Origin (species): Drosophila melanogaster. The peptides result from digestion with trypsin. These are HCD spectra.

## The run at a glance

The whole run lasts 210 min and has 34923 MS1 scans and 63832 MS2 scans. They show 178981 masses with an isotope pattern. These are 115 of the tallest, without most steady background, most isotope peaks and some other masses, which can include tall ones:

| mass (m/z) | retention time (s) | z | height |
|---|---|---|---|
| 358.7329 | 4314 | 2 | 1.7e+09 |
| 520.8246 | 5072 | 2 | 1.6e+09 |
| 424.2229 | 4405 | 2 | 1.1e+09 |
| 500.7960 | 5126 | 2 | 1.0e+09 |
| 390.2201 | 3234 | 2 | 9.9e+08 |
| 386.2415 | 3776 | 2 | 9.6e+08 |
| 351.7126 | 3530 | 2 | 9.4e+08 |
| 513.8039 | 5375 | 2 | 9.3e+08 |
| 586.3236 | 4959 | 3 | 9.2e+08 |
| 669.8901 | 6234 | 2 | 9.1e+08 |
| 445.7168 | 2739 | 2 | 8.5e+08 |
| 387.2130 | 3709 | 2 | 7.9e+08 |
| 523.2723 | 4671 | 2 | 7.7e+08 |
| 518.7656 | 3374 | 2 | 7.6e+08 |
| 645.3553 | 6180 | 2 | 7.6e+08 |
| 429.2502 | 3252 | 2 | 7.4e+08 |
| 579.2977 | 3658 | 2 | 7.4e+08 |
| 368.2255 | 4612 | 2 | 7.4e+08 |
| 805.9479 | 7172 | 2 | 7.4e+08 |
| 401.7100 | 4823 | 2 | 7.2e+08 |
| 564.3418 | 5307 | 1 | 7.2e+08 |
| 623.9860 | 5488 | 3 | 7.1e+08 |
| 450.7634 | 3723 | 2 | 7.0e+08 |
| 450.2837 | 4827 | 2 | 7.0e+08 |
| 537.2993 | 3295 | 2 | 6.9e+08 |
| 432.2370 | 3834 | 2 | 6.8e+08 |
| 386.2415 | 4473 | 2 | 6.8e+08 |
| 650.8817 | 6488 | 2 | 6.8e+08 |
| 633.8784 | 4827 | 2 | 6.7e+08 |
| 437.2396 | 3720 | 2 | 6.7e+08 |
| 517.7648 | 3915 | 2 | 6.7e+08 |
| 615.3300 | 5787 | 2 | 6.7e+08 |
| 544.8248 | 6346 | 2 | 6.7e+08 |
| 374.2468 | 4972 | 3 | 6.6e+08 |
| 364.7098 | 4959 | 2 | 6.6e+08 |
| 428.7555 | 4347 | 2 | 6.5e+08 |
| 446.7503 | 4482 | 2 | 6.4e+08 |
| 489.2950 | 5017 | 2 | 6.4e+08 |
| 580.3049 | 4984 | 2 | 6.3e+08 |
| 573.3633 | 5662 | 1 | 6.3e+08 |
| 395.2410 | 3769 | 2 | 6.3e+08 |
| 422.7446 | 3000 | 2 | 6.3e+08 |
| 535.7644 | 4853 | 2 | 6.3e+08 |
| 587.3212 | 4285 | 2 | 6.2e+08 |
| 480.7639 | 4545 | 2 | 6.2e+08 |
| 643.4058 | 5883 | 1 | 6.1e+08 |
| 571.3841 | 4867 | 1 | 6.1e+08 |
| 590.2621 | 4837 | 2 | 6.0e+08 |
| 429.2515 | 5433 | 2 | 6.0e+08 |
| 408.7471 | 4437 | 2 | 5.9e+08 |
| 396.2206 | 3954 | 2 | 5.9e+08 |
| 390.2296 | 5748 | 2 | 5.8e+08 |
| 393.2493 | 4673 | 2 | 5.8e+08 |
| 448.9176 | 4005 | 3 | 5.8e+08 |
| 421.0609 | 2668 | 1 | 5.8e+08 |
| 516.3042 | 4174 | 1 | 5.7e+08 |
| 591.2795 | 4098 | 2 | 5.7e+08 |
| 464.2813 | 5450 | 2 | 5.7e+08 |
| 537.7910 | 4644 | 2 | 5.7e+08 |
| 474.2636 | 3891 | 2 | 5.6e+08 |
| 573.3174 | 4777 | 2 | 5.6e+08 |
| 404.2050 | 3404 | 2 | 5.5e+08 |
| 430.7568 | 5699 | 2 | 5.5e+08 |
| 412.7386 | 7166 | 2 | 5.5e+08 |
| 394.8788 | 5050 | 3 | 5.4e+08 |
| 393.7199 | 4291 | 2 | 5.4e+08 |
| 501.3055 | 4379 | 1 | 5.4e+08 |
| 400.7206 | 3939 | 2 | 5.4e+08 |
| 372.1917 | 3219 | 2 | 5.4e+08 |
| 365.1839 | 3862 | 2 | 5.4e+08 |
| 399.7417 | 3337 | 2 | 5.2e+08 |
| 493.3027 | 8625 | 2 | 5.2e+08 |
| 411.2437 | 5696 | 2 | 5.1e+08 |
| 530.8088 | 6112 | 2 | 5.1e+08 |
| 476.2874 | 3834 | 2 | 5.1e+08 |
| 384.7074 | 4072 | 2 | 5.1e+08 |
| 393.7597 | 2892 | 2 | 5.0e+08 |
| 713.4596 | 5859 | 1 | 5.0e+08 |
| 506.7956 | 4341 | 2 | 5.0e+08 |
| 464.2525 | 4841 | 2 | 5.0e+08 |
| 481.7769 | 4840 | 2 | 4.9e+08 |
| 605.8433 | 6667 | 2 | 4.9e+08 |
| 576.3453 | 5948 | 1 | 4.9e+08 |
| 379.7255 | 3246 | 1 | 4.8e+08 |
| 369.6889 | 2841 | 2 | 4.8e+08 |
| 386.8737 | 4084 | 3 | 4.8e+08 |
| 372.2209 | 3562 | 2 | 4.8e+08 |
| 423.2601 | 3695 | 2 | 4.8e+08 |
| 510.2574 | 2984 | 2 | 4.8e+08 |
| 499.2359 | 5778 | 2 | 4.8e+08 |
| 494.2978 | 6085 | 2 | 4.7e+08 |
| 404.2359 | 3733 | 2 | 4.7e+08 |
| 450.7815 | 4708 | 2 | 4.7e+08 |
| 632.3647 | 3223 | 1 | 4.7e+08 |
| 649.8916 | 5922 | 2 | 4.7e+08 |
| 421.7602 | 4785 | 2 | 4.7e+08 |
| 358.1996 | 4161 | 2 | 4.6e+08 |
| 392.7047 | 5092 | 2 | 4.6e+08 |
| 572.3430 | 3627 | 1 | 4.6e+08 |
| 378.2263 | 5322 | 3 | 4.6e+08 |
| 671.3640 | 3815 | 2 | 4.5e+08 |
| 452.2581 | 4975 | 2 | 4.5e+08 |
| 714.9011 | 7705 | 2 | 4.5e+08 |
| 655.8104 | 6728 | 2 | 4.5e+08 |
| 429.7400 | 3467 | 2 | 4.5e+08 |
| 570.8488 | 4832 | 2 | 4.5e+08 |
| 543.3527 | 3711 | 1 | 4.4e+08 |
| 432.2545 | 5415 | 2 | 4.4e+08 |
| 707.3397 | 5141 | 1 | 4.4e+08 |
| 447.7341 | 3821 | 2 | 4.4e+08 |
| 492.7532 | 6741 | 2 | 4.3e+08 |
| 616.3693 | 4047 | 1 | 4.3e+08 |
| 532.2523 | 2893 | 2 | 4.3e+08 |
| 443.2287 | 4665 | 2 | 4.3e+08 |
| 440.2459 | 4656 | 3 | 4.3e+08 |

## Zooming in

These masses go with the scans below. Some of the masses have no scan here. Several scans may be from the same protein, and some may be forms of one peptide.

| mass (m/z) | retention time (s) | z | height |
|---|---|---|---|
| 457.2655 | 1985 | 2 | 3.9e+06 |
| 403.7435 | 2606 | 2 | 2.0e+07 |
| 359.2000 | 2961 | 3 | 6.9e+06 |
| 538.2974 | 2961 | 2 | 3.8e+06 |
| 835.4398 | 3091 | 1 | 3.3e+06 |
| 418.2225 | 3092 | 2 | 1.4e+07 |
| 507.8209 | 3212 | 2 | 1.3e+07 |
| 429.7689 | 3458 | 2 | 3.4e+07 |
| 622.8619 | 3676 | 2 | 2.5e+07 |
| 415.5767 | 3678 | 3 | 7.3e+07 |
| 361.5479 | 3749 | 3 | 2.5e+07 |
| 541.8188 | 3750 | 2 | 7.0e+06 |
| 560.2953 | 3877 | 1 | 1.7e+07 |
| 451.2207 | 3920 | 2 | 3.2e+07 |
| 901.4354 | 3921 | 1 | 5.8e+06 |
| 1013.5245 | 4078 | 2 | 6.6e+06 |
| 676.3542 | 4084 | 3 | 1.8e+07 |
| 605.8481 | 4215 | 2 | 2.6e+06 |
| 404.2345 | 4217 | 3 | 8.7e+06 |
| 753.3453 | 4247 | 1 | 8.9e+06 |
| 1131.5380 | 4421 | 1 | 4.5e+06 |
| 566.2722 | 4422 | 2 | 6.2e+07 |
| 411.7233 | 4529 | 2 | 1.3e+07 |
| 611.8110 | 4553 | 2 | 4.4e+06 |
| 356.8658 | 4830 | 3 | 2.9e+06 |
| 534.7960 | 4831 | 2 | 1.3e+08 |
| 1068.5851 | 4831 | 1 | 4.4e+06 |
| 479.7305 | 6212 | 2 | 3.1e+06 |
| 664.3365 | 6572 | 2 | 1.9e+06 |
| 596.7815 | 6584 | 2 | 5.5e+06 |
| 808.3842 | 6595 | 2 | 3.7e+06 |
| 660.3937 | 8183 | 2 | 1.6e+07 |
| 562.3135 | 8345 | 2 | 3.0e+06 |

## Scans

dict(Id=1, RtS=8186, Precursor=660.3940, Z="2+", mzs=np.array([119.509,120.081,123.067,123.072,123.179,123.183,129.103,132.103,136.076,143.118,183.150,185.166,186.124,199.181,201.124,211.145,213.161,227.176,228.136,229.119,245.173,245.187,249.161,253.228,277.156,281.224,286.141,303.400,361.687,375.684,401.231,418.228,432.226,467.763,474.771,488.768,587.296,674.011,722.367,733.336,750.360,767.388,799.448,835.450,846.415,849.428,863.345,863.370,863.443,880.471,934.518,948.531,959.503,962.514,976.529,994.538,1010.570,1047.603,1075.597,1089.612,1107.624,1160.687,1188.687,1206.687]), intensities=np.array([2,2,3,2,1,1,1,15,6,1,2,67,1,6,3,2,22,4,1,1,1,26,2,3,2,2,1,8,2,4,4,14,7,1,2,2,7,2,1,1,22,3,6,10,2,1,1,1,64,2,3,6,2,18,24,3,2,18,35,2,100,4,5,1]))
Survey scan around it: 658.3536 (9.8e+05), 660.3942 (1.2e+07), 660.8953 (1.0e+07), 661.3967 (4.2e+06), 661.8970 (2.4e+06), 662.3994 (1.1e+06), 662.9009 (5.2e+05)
Explained peaks:
120.081  imm(F)
132.103  y1
136.076  imm(Y)
185.166  a2
213.161  b2
227.176  y2-H2O
245.187  y2
249.161  int(YL-CO)
277.156  int(YL)
401.231  int(PFR)
587.296  int(PFRGE)
750.360  int(PFRGEY)
799.448  b7
934.518  a8
962.514  b8
1010.570  y8
1047.603  a9
1075.597  b9
1089.612  y9-H2O
1107.624  y9
1160.687  a10
1188.687  b10
1206.687  y10
Top candidate: IVPFRGEYLLL, 99%
From: L-2-hydroxyglutarate dehydrogenase, mitochondrial (L2HGDH, Q9VJ28)

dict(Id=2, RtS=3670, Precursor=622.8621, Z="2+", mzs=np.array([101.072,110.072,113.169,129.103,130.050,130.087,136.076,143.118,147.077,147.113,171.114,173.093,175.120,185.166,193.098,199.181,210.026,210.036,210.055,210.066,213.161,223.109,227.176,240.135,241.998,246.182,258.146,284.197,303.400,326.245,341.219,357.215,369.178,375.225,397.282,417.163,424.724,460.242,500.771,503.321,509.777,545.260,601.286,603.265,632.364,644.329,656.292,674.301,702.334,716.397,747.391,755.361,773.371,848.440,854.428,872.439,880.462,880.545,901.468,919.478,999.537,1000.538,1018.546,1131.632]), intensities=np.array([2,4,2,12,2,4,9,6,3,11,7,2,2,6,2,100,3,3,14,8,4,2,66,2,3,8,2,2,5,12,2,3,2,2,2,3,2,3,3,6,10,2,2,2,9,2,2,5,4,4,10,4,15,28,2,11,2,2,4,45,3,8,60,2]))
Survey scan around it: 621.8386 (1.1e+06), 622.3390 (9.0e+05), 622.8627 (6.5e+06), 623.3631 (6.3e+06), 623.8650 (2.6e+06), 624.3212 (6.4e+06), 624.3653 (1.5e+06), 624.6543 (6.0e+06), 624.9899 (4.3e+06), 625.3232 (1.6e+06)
Explained peaks:
129.103  y1-H2O
130.087  y1-NH3
143.118  int(VA-CO)
147.113  y1
171.114  int(VA)
173.093  int(AT)
185.166  int(IV-CO)
199.181  a2
213.161  int(IV)
227.176  b2
240.135  int(EK-H2O)
246.182  y2
258.146  int(EK)
284.197  int(IVA)
326.245  b3
357.215  y3-H2O
375.225  y3
397.282  b4
417.163  int(ATDE)
424.724  y7^2+
460.242  y8^2+
500.771  y9-H2O^2+
503.321  y4
509.777  y9^2+
632.364  y5
747.391  y6
848.440  y7
901.468  y8-H2O
919.478  y8
999.537  b9
1000.538  y9-H2O
1018.546  y9
1131.632  y10
Top candidate: LIVATDEKEVK, 99%
From: L-2-hydroxyglutarate dehydrogenase, mitochondrial (L2HGDH, Q9VJ28)

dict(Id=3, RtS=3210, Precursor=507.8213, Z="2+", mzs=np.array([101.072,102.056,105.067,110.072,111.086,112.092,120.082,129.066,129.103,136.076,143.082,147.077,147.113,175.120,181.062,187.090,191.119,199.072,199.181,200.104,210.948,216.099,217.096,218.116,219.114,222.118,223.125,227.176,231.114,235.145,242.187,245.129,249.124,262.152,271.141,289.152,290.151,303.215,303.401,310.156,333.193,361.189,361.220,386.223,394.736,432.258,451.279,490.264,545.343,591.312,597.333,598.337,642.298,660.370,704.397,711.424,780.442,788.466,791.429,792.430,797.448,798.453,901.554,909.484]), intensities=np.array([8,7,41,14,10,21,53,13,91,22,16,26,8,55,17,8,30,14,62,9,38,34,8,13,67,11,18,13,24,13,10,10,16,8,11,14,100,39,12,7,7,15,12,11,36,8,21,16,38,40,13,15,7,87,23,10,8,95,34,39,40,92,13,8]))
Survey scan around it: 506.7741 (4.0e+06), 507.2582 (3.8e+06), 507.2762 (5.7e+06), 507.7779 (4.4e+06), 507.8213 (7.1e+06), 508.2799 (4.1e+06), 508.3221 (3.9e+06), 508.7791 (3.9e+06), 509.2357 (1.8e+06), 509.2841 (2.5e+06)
Explained peaks:
102.056  imm(E)
175.120  y1
199.181  a2
227.176  b2
303.215  y2
386.223  y6-NH3^2+
394.736  y6^2+
432.258  y3
451.279  y7^2+
545.343  y4
660.370  y5
788.466  y6
901.554  y7
Top candidate: LLKDLEKR, 99%
From: L-2-hydroxyglutarate dehydrogenase, mitochondrial (L2HGDH, Q9VJ28)

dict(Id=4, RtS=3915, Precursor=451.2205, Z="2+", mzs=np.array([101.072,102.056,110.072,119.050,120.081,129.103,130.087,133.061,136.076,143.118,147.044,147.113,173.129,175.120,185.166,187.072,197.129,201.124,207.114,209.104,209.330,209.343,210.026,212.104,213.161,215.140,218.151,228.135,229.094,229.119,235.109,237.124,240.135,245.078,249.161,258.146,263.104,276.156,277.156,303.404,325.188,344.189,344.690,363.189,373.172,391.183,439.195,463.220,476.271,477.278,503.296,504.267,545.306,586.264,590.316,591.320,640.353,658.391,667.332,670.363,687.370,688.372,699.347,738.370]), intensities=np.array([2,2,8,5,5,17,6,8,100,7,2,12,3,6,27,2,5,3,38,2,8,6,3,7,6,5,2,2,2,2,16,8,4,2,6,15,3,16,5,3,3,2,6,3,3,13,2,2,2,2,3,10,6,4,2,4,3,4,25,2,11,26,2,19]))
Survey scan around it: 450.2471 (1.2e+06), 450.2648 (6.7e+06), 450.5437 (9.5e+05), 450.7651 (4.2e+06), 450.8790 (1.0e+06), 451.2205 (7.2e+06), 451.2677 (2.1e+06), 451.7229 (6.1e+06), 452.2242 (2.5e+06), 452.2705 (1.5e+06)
Explained peaks:
102.056  imm(E)
129.103  y1-H2O
130.087  y1-NH3
136.076  imm(Y)
147.113  y1
201.124  int(LD-CO)
207.114  a2
229.119  int(LD)
235.109  b2
245.078  int(DE)
249.161  int(YL-CO)
258.146  y2-H2O
276.156  y2
277.156  int(YL)
373.172  y3-H2O
391.183  y3
463.220  int(AYLD)
504.267  y4
667.332  y5
738.370  y6
Top candidate: YAYLDEK, 99%
From: L-2-hydroxyglutarate dehydrogenase, mitochondrial (L2HGDH, Q9VJ28)

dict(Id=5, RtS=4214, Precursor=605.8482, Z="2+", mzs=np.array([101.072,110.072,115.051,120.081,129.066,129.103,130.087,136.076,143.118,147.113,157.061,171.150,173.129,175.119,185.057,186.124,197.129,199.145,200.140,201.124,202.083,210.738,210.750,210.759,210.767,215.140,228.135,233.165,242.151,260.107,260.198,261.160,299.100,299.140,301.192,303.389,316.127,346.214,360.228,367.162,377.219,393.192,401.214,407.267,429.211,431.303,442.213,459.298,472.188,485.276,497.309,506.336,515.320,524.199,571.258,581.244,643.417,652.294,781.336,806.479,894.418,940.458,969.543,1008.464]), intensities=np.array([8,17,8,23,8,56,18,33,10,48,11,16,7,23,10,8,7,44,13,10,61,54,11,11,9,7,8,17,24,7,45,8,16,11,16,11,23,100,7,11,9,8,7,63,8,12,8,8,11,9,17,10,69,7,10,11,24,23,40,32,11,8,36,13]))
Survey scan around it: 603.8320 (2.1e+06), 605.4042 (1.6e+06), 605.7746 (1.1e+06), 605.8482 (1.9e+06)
Explained peaks:
101.072  a2
129.066  b2
129.103  y1-H2O
130.087  y1-NH3
136.076  imm(Y)
147.113  y1
242.151  b3
260.198  y2
485.276  y8^2+
497.309  y5-H2O
515.320  y5
643.417  y6
806.479  y7
969.543  y8
Top candidate: AGIYYKPGTLK, 99%
From: L-2-hydroxyglutarate dehydrogenase, mitochondrial (L2HGDH, Q9VJ28)

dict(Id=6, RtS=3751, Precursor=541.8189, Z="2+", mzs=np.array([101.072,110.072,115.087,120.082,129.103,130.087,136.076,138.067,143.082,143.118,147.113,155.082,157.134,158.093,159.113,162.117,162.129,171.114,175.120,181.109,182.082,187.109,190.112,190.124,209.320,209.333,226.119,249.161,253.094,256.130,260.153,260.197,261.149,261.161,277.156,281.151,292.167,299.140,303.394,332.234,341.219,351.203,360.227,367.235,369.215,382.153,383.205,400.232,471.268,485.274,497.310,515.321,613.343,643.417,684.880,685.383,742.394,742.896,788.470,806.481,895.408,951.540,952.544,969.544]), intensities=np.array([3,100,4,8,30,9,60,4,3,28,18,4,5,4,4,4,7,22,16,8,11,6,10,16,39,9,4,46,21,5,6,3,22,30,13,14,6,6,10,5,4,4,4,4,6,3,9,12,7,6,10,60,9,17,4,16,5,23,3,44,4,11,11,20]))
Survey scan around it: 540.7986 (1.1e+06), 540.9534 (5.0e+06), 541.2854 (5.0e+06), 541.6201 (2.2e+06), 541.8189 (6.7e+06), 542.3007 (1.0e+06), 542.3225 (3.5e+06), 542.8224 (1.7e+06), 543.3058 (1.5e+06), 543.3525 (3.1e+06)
Compared with scan 5, this peptide measures about 128.06 Da lighter. The peaks in common include that scan's y1, y2, y5, y6, y7, y8 and y8^2+.
Explained peaks:
129.103  y1-H2O
130.087  y1-NH3
136.076  imm(Y)
147.113  y1
249.161  a2
256.130  int(PGT)
260.197  y2
277.156  b2
369.215  int(PGTL)
485.274  y8^2+
497.310  y5-H2O
515.321  y5
643.417  y6
788.470  y7-H2O
806.481  y7
951.540  y8-H2O
952.544  y8-H2O 13C
969.544  y8
Top candidate: IYYKPGTLK, 99%
From: L-2-hydroxyglutarate dehydrogenase, mitochondrial (L2HGDH, Q9VJ28)

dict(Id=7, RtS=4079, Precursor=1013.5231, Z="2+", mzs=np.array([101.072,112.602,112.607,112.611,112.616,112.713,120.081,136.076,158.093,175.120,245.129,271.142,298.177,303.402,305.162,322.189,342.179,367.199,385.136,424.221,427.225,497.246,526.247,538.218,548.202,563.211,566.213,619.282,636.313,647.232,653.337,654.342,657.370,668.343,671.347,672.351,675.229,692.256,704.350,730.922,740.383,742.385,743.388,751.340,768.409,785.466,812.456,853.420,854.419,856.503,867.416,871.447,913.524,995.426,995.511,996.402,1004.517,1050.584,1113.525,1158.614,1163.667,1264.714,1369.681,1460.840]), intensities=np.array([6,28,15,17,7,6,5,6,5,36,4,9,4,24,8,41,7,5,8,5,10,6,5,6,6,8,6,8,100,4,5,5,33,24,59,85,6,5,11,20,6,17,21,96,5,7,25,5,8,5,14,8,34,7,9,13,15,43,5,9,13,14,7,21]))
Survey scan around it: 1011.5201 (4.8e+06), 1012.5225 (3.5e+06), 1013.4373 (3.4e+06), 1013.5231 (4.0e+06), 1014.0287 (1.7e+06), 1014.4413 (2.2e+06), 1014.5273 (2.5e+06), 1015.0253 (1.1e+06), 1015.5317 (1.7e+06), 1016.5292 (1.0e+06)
Explained peaks:
101.072  imm(Q)
136.076  imm(Y)
158.093  y1-NH3
175.120  y1
298.177  int(PVT)
385.136  b4-H2O
538.218  a5
548.202  b5-H2O
566.213  b5
657.370  y6
730.922  y14^2+
785.466  y7
812.456  y15^2+
856.503  y8
913.524  y9
1004.517  p-H2O^2+
1050.584  y10
1113.525  b10
1163.667  y11
1264.714  y12
1369.681  b13
1460.840  y14
Top candidate: EGTDYPVTIHGAKPGQTVR, 99%
From: L-2-hydroxyglutarate dehydrogenase, mitochondrial (L2HGDH, Q9VJ28)

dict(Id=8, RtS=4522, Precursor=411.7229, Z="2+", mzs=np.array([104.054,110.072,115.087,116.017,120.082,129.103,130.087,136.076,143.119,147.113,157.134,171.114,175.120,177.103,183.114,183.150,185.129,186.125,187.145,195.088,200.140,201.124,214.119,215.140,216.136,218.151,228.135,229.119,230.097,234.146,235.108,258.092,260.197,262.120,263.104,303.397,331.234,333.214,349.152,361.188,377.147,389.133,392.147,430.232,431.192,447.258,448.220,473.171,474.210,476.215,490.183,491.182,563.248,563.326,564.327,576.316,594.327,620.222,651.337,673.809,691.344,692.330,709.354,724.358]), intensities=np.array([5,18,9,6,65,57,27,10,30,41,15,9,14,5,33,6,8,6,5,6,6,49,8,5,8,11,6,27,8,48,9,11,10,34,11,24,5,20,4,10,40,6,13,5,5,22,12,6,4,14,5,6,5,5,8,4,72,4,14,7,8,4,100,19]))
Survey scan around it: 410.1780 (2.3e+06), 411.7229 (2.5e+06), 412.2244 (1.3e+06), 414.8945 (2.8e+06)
Explained peaks:
120.082  imm(F)
129.103  y1-H2O
130.087  y1-NH3
147.113  y1
186.125  int(NV-CO)
201.124  a2
214.119  int(NV)
216.136  y2-H2O
229.119  b2
234.146  y2
235.108  int(DF-CO)
262.120  int(FN)
263.104  int(DF)
333.214  y3
361.188  int(FNV)
377.147  int(DFN)
430.232  y4-NH3
447.258  y4
448.220  int(FNVS)
476.215  int(DFNV)
576.316  y5-H2O
594.327  y5
691.344  y6-H2O
692.330  y6-NH3
709.354  y6
Top candidate: LDFNVSK, 99%
From: L-2-hydroxyglutarate dehydrogenase, mitochondrial (L2HGDH, Q9VJ28)

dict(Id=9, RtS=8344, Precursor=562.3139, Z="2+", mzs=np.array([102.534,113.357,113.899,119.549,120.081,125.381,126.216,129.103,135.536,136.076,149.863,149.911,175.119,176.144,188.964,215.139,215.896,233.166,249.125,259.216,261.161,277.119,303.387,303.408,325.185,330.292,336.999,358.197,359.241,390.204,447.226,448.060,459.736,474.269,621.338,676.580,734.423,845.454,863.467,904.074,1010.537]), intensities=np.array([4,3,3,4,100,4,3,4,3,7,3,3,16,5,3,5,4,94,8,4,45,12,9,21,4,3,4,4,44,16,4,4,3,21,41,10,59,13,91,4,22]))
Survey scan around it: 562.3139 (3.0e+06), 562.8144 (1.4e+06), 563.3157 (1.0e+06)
Explained peaks:
120.081  imm(F)
175.119  y1
233.166  a2
249.125  int(FE-CO)
261.161  b2
277.119  int(FE)
359.241  y3
390.204  b3
447.226  int(LFDA)
474.269  y4
621.338  y5
734.423  y6
845.454  y7-H2O
863.467  y7
1010.537  y8
Top candidate: LFELFDALR, 99%
From: L-2-hydroxyglutarate dehydrogenase, mitochondrial (L2HGDH, Q9VJ28)

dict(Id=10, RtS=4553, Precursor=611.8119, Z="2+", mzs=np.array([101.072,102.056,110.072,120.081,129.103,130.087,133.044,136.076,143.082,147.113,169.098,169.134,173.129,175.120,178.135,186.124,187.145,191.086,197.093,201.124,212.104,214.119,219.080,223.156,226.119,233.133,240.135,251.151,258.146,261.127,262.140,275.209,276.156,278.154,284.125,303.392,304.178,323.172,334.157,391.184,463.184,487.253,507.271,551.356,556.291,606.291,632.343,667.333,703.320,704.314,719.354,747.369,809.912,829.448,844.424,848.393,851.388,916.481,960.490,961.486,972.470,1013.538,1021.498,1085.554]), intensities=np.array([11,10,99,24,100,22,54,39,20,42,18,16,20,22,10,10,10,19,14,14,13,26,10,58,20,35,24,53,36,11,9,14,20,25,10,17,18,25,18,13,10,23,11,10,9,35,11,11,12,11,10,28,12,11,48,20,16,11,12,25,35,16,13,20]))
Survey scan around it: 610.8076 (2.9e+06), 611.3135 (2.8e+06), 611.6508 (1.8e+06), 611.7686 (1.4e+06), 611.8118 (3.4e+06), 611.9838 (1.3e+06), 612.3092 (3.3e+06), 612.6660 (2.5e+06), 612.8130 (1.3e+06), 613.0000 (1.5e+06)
Relative to scan 4, this peptide measures about 321.18 Da heavier. Shared peaks include that scan's y1, y2, y3 and y5. Moved by the same mass: that scan's b2 to 556.291 (b5 here).
Explained peaks:
102.056  imm(E)
110.072  imm(H)
129.103  y1-H2O
130.087  y1-NH3
136.076  imm(Y)
147.113  y1
223.156  a2
251.151  b2
258.146  y2-H2O
276.156  y2
304.178  b3-H2O
391.184  y3
556.291  b5
667.333  y5
719.354  b6
972.470  y8
1085.554  y9
Top candidate: HLAYAYLDEK, 99%
From: L-2-hydroxyglutarate dehydrogenase, mitochondrial (L2HGDH, Q9VJ28)

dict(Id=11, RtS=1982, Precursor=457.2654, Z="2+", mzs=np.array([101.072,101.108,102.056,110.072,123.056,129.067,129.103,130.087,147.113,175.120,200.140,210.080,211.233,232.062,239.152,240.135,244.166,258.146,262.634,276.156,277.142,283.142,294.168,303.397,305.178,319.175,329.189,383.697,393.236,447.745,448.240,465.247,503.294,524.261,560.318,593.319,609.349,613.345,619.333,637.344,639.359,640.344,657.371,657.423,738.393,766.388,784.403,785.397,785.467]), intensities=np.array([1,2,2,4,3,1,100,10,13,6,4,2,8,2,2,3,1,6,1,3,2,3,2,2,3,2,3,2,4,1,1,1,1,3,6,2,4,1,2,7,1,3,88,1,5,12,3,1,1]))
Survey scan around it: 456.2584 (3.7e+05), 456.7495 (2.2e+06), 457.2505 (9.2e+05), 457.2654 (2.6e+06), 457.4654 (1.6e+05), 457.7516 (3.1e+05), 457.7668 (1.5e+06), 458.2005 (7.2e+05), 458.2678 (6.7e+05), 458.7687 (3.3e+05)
Compared with scan 7, this peptide measures about 1112.52 Da lighter. Recurring here: that scan's y1, y6 and y7.
Explained peaks:
101.072  a2
101.108  imm(K)
129.067  b2
175.120  y1
239.152  b3-H2O
240.135  b3-NH3
283.142  int(PGQ)
329.189  y6^2+
393.236  y7^2+
503.294  y4
560.318  y5
639.359  y6-H2O
640.344  b7
657.371  y6
785.467  y7
Top candidate: GAKPGQTVR, 99%
From: L-2-hydroxyglutarate dehydrogenase, mitochondrial (L2HGDH, Q9VJ28)

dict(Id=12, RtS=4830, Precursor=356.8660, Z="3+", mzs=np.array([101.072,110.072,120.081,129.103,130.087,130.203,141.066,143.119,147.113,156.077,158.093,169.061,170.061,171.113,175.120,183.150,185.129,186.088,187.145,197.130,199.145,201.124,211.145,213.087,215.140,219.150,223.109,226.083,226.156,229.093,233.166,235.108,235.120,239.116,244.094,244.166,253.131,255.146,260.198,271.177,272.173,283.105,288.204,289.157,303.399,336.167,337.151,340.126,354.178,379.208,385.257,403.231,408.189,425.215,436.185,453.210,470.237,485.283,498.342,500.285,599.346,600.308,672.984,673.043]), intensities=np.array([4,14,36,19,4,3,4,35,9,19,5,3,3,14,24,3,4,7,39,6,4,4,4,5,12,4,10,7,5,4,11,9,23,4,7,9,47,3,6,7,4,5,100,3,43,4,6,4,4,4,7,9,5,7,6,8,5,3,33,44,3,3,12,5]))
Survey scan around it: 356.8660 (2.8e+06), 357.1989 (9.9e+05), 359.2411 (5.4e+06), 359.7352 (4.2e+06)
Explained peaks:
143.119  a2
158.093  y1-NH3
171.113  b2
175.120  y1
271.177  y2-NH3
288.204  y2
403.231  y3
425.215  int(NNVP)
453.210  b5-NH3
470.237  b5
500.285  y4
Top candidate: GIANNVPDLR, 99%
From: L-2-hydroxyglutarate dehydrogenase, mitochondrial (L2HGDH, Q9VJ28)

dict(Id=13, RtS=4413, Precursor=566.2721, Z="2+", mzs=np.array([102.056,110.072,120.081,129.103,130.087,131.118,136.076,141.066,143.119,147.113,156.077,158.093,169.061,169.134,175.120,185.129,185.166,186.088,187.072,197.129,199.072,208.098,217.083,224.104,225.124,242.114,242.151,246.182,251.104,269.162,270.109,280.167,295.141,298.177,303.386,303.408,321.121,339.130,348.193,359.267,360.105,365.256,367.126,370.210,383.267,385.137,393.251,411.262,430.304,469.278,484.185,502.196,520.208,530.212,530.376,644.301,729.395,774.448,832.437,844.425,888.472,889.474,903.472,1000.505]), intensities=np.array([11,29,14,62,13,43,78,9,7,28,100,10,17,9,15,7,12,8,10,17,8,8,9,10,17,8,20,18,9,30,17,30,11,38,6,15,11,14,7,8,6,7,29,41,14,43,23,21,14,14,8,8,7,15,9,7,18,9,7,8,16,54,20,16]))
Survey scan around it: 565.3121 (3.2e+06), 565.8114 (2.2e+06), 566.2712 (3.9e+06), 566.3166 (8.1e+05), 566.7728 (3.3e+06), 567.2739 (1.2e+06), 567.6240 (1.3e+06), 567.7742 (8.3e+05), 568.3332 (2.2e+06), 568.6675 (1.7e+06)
Compared with scan 7, this peptide measures about 894.50 Da lighter. Moved by the same mass: that scan's y10 to 156.077 (y1 here), y11 to 269.162 (y2 here), y12 to 370.210 (y3 here).
Explained peaks:
102.056  a1
110.072  imm(H)
136.076  imm(Y)
156.077  y1
169.061  b2-H2O
187.072  b2
269.162  y2
270.109  b3-H2O
280.167  int(PVT-H2O)
298.177  int(PVT)
370.210  y3
385.137  b4-H2O
411.262  int(PVTI)
469.278  y4
729.395  y6
844.425  y7
Top candidate: EGTDYPVTIH, 99%
From: L-2-hydroxyglutarate dehydrogenase, mitochondrial (L2HGDH, Q9VJ28)

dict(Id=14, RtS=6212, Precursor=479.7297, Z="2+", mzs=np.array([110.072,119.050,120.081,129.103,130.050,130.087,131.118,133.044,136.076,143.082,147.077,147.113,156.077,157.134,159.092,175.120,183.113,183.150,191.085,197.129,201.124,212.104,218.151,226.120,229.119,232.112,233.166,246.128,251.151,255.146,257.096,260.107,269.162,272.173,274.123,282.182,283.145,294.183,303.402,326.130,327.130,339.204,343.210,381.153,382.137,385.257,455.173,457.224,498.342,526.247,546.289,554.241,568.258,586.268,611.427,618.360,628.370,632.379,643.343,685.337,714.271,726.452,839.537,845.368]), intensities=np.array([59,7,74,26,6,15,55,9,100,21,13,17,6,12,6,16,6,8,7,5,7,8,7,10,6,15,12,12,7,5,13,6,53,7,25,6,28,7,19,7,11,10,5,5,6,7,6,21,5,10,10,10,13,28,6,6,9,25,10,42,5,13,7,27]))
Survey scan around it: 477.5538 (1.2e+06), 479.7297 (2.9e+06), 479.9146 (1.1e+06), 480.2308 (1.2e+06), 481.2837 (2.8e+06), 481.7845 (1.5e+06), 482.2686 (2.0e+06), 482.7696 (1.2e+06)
Explained peaks:
110.072  imm(H)
133.044  imm(C(cam))
229.119  y4^2+
246.128  a2
251.151  y2-H2O
269.162  y2
274.123  b2
326.130  int(GMH)
455.173  int(EGMH)
457.224  y4
568.258  y5-H2O
586.268  y5
685.337  y6
845.368  y7
Top candidate: LC(cam)VEGMHL, 99%
From: L-2-hydroxyglutarate dehydrogenase, mitochondrial (L2HGDH, Q9VJ28)

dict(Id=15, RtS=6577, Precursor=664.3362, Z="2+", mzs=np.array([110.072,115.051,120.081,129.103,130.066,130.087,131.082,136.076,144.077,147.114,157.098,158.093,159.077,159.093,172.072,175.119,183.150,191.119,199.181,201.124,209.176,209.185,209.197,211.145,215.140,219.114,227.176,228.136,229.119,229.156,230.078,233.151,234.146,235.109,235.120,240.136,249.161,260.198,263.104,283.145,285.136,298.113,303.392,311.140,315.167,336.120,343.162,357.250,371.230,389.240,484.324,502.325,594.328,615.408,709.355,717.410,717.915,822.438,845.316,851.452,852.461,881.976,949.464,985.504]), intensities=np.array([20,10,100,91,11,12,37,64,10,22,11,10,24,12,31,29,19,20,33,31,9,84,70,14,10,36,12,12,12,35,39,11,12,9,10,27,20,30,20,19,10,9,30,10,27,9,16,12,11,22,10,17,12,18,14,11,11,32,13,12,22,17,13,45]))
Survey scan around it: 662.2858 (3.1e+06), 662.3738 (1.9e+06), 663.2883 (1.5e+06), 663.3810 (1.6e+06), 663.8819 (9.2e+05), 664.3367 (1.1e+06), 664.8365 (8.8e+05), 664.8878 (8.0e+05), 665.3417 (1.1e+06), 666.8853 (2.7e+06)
Compared with scan 8, the neutral mass is about 505.23 Da heavier. Shared peaks include that scan's y1, y2, y5 and y6.
Explained peaks:
115.051  b2
120.081  imm(F)
129.103  y1-H2O
130.087  y1-NH3
136.076  imm(Y)
147.114  y1
230.078  b3
234.146  y2
315.167  a4
343.162  b4
594.328  y5
709.355  y6
822.438  y7
985.504  y8
Top candidate: GGDIYLDFNVSK, 99%
From: L-2-hydroxyglutarate dehydrogenase, mitochondrial (L2HGDH, Q9VJ28)

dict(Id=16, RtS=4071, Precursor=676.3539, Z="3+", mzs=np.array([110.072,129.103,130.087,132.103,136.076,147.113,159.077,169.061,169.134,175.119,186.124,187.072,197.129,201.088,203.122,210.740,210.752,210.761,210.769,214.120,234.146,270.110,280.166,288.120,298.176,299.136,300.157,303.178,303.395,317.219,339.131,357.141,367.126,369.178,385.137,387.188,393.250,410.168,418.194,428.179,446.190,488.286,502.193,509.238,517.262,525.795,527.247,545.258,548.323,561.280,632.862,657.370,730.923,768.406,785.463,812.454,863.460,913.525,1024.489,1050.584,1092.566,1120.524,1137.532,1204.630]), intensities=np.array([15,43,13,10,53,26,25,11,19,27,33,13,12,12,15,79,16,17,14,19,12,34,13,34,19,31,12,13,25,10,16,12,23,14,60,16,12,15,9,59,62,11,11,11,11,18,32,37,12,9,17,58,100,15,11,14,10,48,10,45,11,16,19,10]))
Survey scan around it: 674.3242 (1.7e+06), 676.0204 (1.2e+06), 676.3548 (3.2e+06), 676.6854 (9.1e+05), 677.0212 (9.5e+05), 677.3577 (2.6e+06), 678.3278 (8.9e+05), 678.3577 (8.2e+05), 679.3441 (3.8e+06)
Explained peaks:
110.072  imm(H)
136.076  imm(Y)
159.077  a2
169.061  b2-H2O
175.119  y1
187.072  b2
270.110  b3-H2O
280.166  int(PVT-H2O)
288.120  b3
298.176  int(PVT)
385.137  b4-H2O
525.795  y10^2+
548.323  int(PVTIH)
632.862  y12^2+
657.370  y6
730.923  y14^2+
785.463  y7
812.454  y15^2+
913.525  y9
1050.584  y10
Top candidate: EGTDYPVTIHGAKPGQTVR at M+1, 99%
From: L-2-hydroxyglutarate dehydrogenase, mitochondrial (L2HGDH, Q9VJ28)

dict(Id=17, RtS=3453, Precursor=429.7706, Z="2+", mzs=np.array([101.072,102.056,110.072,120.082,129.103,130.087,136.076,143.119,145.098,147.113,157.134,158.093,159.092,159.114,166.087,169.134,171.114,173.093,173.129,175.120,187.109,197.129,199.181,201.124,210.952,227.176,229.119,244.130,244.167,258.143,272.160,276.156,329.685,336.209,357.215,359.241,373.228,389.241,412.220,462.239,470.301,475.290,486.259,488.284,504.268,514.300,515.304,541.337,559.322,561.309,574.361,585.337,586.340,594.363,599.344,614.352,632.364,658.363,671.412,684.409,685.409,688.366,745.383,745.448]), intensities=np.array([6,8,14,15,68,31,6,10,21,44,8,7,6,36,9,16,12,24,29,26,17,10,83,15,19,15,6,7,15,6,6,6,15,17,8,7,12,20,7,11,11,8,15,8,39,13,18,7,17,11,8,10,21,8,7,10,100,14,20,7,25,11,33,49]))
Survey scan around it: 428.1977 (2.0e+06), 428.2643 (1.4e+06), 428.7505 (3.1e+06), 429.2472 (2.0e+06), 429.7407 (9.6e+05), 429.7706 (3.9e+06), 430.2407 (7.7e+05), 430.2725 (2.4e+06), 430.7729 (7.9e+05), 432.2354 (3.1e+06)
Relative to scan 3, this peptide measures about 156.10 Da lighter. Shared peaks include scan 3's b2. Shifted by that mass: that scan's y2 to 147.113 (y1 here), y3 to 276.156 (y2 here), y4 to 389.241 (y3 here), y5 to 504.268 (y4 here), y6 to 632.364 (y5 here).
Explained peaks:
102.056  imm(E)
129.103  y1-H2O
130.087  y1-NH3
147.113  y1
199.181  a2
227.176  b2
258.143  y2-H2O
276.156  y2
357.215  int(LKD)
373.228  y6^2+
389.241  y3
470.301  b4
486.259  y4-H2O
504.268  y4
614.352  y5-H2O
632.364  y5
745.448  y6
Top candidate: LLKDLEK, 95%
From: L-2-hydroxyglutarate dehydrogenase, mitochondrial (L2HGDH, Q9VJ28)
Likely co-fragmented peptide: LGEAEIAR (2+, m/z 429.74): b2 171.114, y1 175.120, y3 359.241, y4 488.284, y5 559.322, y6 688.366, y7 745.383

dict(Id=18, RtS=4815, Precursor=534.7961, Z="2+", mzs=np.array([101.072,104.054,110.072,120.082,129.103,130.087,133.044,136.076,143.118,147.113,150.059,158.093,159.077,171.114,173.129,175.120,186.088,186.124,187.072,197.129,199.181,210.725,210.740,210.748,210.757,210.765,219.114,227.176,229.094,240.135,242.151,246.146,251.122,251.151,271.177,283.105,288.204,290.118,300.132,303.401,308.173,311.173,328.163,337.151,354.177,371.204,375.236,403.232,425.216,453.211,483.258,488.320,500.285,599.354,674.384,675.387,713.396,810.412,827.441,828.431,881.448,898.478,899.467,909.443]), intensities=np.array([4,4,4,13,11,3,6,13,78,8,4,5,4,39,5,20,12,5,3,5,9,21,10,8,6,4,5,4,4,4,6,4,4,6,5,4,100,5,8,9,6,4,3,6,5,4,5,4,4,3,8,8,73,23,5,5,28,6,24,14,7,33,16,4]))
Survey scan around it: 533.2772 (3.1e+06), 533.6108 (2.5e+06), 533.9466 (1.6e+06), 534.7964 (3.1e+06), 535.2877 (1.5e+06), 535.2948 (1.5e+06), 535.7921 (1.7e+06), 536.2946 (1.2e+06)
Same neutral mass as scan 12, in a different charge state and at about the same time. Recurring here: scan 12's b2, y1, y2, y3 and y4.
Explained peaks:
143.118  a2
158.093  y1-NH3
171.114  b2
175.120  y1
186.088  int(AN)
197.129  int(VP)
229.094  int(NN)
242.151  b3
271.177  y2-NH3
288.204  y2
300.132  int(ANN)
311.173  int(NVP)
328.163  int(NNV)
403.232  y3
425.216  int(NNVP)
453.211  b5-NH3
483.258  y4-NH3
500.285  y4
599.354  y5
713.396  y6
810.412  y7-NH3
827.441  y7
881.448  y8-NH3
898.478  y8
Top candidate: GIANNVPDLR, 99%
From: L-2-hydroxyglutarate dehydrogenase, mitochondrial (L2HGDH, Q9VJ28)
Likely co-fragmented peptide: LHGIQTGGC(cam)GEISIR (3+, m/z 533.28): b2 251.151, b3 308.173, y3 375.236, y4 488.320, y6 674.384

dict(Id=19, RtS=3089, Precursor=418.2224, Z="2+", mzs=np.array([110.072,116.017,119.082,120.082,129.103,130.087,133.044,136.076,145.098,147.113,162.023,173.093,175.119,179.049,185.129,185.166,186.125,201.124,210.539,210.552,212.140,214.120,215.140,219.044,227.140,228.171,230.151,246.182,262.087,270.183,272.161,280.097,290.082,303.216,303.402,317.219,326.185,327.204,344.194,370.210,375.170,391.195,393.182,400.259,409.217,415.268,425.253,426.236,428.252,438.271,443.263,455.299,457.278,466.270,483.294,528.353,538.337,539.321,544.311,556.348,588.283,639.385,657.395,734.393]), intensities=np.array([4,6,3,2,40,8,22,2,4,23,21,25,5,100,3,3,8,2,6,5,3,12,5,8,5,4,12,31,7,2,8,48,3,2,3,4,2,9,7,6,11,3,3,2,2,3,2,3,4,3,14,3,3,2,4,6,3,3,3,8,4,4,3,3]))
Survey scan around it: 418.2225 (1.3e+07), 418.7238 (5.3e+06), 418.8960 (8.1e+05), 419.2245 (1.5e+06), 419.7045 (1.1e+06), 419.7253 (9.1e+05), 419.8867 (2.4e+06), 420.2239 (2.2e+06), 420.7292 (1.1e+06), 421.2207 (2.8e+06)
Explained peaks:
133.044  imm(C(cam))
179.049  y1
186.125  int(NV-CO)
212.140  b2-H2O
214.120  int(NV)
215.140  int(LT)
230.151  b2
262.087  y2-H2O
280.097  y2
326.185  b3-H2O
327.204  int(NVL)
344.194  b3
375.170  y3-H2O
393.182  y3
409.217  p-H2O^2+
415.268  a4
425.253  b4-H2O
426.236  b4-NH3
428.252  int(NVLT)
443.263  b4
455.299  int(KNVL)
528.353  a5
538.337  b5-H2O
539.321  b5-NH3
556.348  b5
588.283  y5-H2O
639.385  b6-H2O
657.395  b6
734.393  y6
Top candidate: TKNVLTC(cam), 99%
From: L-2-hydroxyglutarate dehydrogenase, mitochondrial (L2HGDH, Q9VJ28)

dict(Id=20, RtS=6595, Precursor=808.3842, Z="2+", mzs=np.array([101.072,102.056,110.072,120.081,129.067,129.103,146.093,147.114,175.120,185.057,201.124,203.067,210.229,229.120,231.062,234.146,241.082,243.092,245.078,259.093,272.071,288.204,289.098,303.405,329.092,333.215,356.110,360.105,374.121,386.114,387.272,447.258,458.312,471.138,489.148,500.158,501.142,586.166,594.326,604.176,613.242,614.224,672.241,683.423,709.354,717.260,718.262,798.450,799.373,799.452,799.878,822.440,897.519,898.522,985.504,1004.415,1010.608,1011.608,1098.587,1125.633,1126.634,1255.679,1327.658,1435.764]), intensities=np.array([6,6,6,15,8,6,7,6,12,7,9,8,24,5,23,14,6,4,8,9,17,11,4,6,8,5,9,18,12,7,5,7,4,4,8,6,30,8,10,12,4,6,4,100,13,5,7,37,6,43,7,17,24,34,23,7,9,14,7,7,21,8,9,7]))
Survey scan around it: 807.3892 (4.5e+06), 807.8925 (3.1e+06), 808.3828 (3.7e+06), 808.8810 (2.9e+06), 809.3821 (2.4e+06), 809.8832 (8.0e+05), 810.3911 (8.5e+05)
Compared with scan 15, this peptide measures about 288.10 Da heavier. Shared peaks include scan 15's y1, y2, y5, y6, y7 and y8.
Explained peaks:
101.072  a1
120.081  imm(F)
129.103  y1-H2O
147.114  y1
234.146  y2
272.071  b2-NH3
289.098  b2
329.092  b3-NH3
333.215  y3
386.114  b4-NH3
447.258  y4
500.158  b5-H2O
501.142  b5-NH3
594.326  y5
613.242  b6-H2O
614.224  b6-NH3
709.354  y6
799.373  p-H2O^2+
799.878  p-H2O^2+ 13C
822.440  y7
985.504  y8
1004.415  b9-H2O
1098.587  y9
1327.658  y12
Top candidate: QC(cam)GGDIYLDFNVSK, 90%
From: L-2-hydroxyglutarate dehydrogenase, mitochondrial (L2HGDH, Q9VJ28)

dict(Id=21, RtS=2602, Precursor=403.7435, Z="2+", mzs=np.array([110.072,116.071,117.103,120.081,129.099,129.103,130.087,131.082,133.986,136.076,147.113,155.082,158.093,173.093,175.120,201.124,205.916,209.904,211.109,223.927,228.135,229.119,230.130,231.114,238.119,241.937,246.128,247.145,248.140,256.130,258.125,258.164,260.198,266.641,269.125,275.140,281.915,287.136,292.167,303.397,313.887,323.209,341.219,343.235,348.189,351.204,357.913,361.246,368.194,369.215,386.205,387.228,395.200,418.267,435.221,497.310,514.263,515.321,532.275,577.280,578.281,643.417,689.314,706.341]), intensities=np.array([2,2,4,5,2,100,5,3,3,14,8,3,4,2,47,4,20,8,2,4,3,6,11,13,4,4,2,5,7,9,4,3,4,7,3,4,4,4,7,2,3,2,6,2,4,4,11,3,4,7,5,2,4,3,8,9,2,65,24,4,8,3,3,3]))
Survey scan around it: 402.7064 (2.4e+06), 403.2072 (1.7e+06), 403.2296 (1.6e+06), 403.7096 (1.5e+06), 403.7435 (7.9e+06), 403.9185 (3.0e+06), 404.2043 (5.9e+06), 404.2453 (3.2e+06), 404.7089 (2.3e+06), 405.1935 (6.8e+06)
Compared with scan 6, this peptide measures about 276.15 Da lighter. Shared peaks include scan 6's y1, y2, y5 and y6.
Explained peaks:
129.103  y1-H2O
130.087  y1-NH3
136.076  imm(Y)
147.113  y1
201.124  y4-NH3^2+
238.119  int(PGT-H2O)
256.130  int(PGT)
258.164  y5^2+
260.198  y2
275.140  b2-NH3
292.167  b2
343.235  y3-H2O
361.246  y3
369.215  int(PGTL)
418.267  y4
497.310  y5-H2O
515.321  y5
643.417  y6
Top candidate: YKPGTLK, 99%
From: L-2-hydroxyglutarate dehydrogenase, mitochondrial (L2HGDH, Q9VJ28)

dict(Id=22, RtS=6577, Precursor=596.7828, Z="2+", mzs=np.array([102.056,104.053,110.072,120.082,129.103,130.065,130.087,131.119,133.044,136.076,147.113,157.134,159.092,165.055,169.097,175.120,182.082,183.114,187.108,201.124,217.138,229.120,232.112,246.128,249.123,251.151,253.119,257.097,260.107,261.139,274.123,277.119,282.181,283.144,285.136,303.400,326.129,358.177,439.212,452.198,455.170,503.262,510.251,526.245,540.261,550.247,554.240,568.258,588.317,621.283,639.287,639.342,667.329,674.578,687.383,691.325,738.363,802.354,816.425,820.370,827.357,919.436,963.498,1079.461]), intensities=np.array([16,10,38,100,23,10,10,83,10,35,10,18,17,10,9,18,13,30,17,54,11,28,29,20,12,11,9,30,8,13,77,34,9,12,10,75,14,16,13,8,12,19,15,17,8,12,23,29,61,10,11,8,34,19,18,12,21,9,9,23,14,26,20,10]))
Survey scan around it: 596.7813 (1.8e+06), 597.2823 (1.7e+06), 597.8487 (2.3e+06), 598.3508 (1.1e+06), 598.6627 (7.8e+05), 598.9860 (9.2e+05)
Against scan 14, the neutral mass is about 234.11 Da heavier. The peaks in common include that scan's b2. Moved by the same mass: scan 14's y2 to 503.262 (y4 here), y4 to 691.325 (y6 here), y5 to 820.370 (y7 here), y6 to 919.436 (y8 here), y7 to 1079.461 (y9 here).
Explained peaks:
102.056  imm(E)
104.053  imm(M)
110.072  imm(H)
133.044  imm(C(cam))
136.076  imm(Y)
182.082  y1
246.128  a2
253.119  y2
274.123  b2
326.129  int(GMH)
439.212  int(GMHL)
455.170  int(EGMH)
503.262  y4
691.325  y6
802.354  y7-H2O
820.370  y7
827.357  b7
919.436  y8
1079.461  y9
Top candidate: LC(cam)VEGMHLAY, 99%
From: L-2-hydroxyglutarate dehydrogenase, mitochondrial (L2HGDH, Q9VJ28)

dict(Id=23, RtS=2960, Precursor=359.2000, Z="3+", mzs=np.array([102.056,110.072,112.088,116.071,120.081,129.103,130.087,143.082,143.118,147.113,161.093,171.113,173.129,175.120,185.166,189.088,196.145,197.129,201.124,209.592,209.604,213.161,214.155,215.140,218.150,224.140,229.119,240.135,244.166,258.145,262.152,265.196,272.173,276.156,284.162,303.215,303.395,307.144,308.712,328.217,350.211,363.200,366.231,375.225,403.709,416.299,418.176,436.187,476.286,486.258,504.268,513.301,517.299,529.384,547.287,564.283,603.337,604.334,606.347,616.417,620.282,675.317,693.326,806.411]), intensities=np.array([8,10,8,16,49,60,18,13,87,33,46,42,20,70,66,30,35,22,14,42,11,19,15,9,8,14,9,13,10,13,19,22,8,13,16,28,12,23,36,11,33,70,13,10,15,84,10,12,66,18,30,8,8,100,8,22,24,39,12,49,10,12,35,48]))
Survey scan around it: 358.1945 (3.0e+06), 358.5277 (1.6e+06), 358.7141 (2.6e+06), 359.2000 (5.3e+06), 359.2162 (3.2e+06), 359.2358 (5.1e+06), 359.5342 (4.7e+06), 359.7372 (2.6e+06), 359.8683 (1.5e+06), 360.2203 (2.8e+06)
Explained peaks:
102.056  imm(E)
129.103  y1-H2O
130.087  y1-NH3
143.118  a2
147.113  y1
171.113  b2
209.592  y3-H2O^2+
307.144  y2
403.709  y6^2+
418.176  y3-H2O
436.187  y3
564.283  y4
675.317  y5-H2O
693.326  y5
806.411  y6
Top candidate: VAVLEKEC(cam)K, 99%
From: L-2-hydroxyglutarate dehydrogenase, mitochondrial (L2HGDH, Q9VJ28)

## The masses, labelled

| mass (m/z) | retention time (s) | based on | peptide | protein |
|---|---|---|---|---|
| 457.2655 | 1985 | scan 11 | GAKPGQTVR | L2HGDH |
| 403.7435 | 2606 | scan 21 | YKPGTLK | L2HGDH |
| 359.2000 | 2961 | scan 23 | VAVLEKEC(cam)K | L2HGDH |
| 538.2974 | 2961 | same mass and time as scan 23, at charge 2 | VAVLEKEC(cam)K | L2HGDH |
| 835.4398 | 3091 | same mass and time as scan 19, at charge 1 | TKNVLTC(cam) | L2HGDH |
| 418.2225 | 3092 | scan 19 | TKNVLTC(cam) | L2HGDH |
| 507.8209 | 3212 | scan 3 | LLKDLEKR | L2HGDH |
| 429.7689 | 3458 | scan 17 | LLKDLEK | L2HGDH |
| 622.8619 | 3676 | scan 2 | LIVATDEKEVK | L2HGDH |
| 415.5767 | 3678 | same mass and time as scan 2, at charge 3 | LIVATDEKEVK | L2HGDH |
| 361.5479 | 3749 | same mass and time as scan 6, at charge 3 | IYYKPGTLK | L2HGDH |
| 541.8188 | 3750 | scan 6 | IYYKPGTLK | L2HGDH |
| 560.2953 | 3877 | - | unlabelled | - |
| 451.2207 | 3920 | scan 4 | YAYLDEK | L2HGDH |
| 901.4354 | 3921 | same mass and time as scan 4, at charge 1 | YAYLDEK | L2HGDH |
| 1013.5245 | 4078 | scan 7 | EGTDYPVTIHGAKPGQTVR | L2HGDH |
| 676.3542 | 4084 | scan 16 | EGTDYPVTIHGAKPGQTVR at M+1 | L2HGDH |
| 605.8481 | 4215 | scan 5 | AGIYYKPGTLK | L2HGDH |
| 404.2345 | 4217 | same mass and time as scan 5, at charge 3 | AGIYYKPGTLK | L2HGDH |
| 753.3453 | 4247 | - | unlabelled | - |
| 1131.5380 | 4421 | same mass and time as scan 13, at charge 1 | EGTDYPVTIH | L2HGDH |
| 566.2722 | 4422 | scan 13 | EGTDYPVTIH | L2HGDH |
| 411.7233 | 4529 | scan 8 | LDFNVSK | L2HGDH |
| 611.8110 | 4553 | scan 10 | HLAYAYLDEK | L2HGDH |
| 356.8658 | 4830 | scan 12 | GIANNVPDLR | L2HGDH |
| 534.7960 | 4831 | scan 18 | GIANNVPDLR | L2HGDH |
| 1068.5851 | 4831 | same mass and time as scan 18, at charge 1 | GIANNVPDLR | L2HGDH |
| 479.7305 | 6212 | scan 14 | LC(cam)VEGMHL | L2HGDH |
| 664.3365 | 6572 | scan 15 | GGDIYLDFNVSK | L2HGDH |
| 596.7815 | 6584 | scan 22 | LC(cam)VEGMHLAY | L2HGDH |
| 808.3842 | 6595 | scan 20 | QC(cam)GGDIYLDFNVSK | L2HGDH |
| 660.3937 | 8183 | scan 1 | IVPFRGEYLLL | L2HGDH |
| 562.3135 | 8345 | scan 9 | LFELFDALR | L2HGDH |

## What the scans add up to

- Scans 1, 2, 3, 4, 5, 6, 7, 8, 9, 10, 11, 12, 13, 14, 15, 16, 17, 18, 19, 20, 21, 22 and 23: 21 peptides of L-2-hydroxyglutarate dehydrogenase, mitochondrial (L2HGDH, Q9VJ28). These scans cover residues 70-78, 93-103, 106-121, 131-159, 202-215, 221-246, 266-276 and 333-341 of its 455 residues.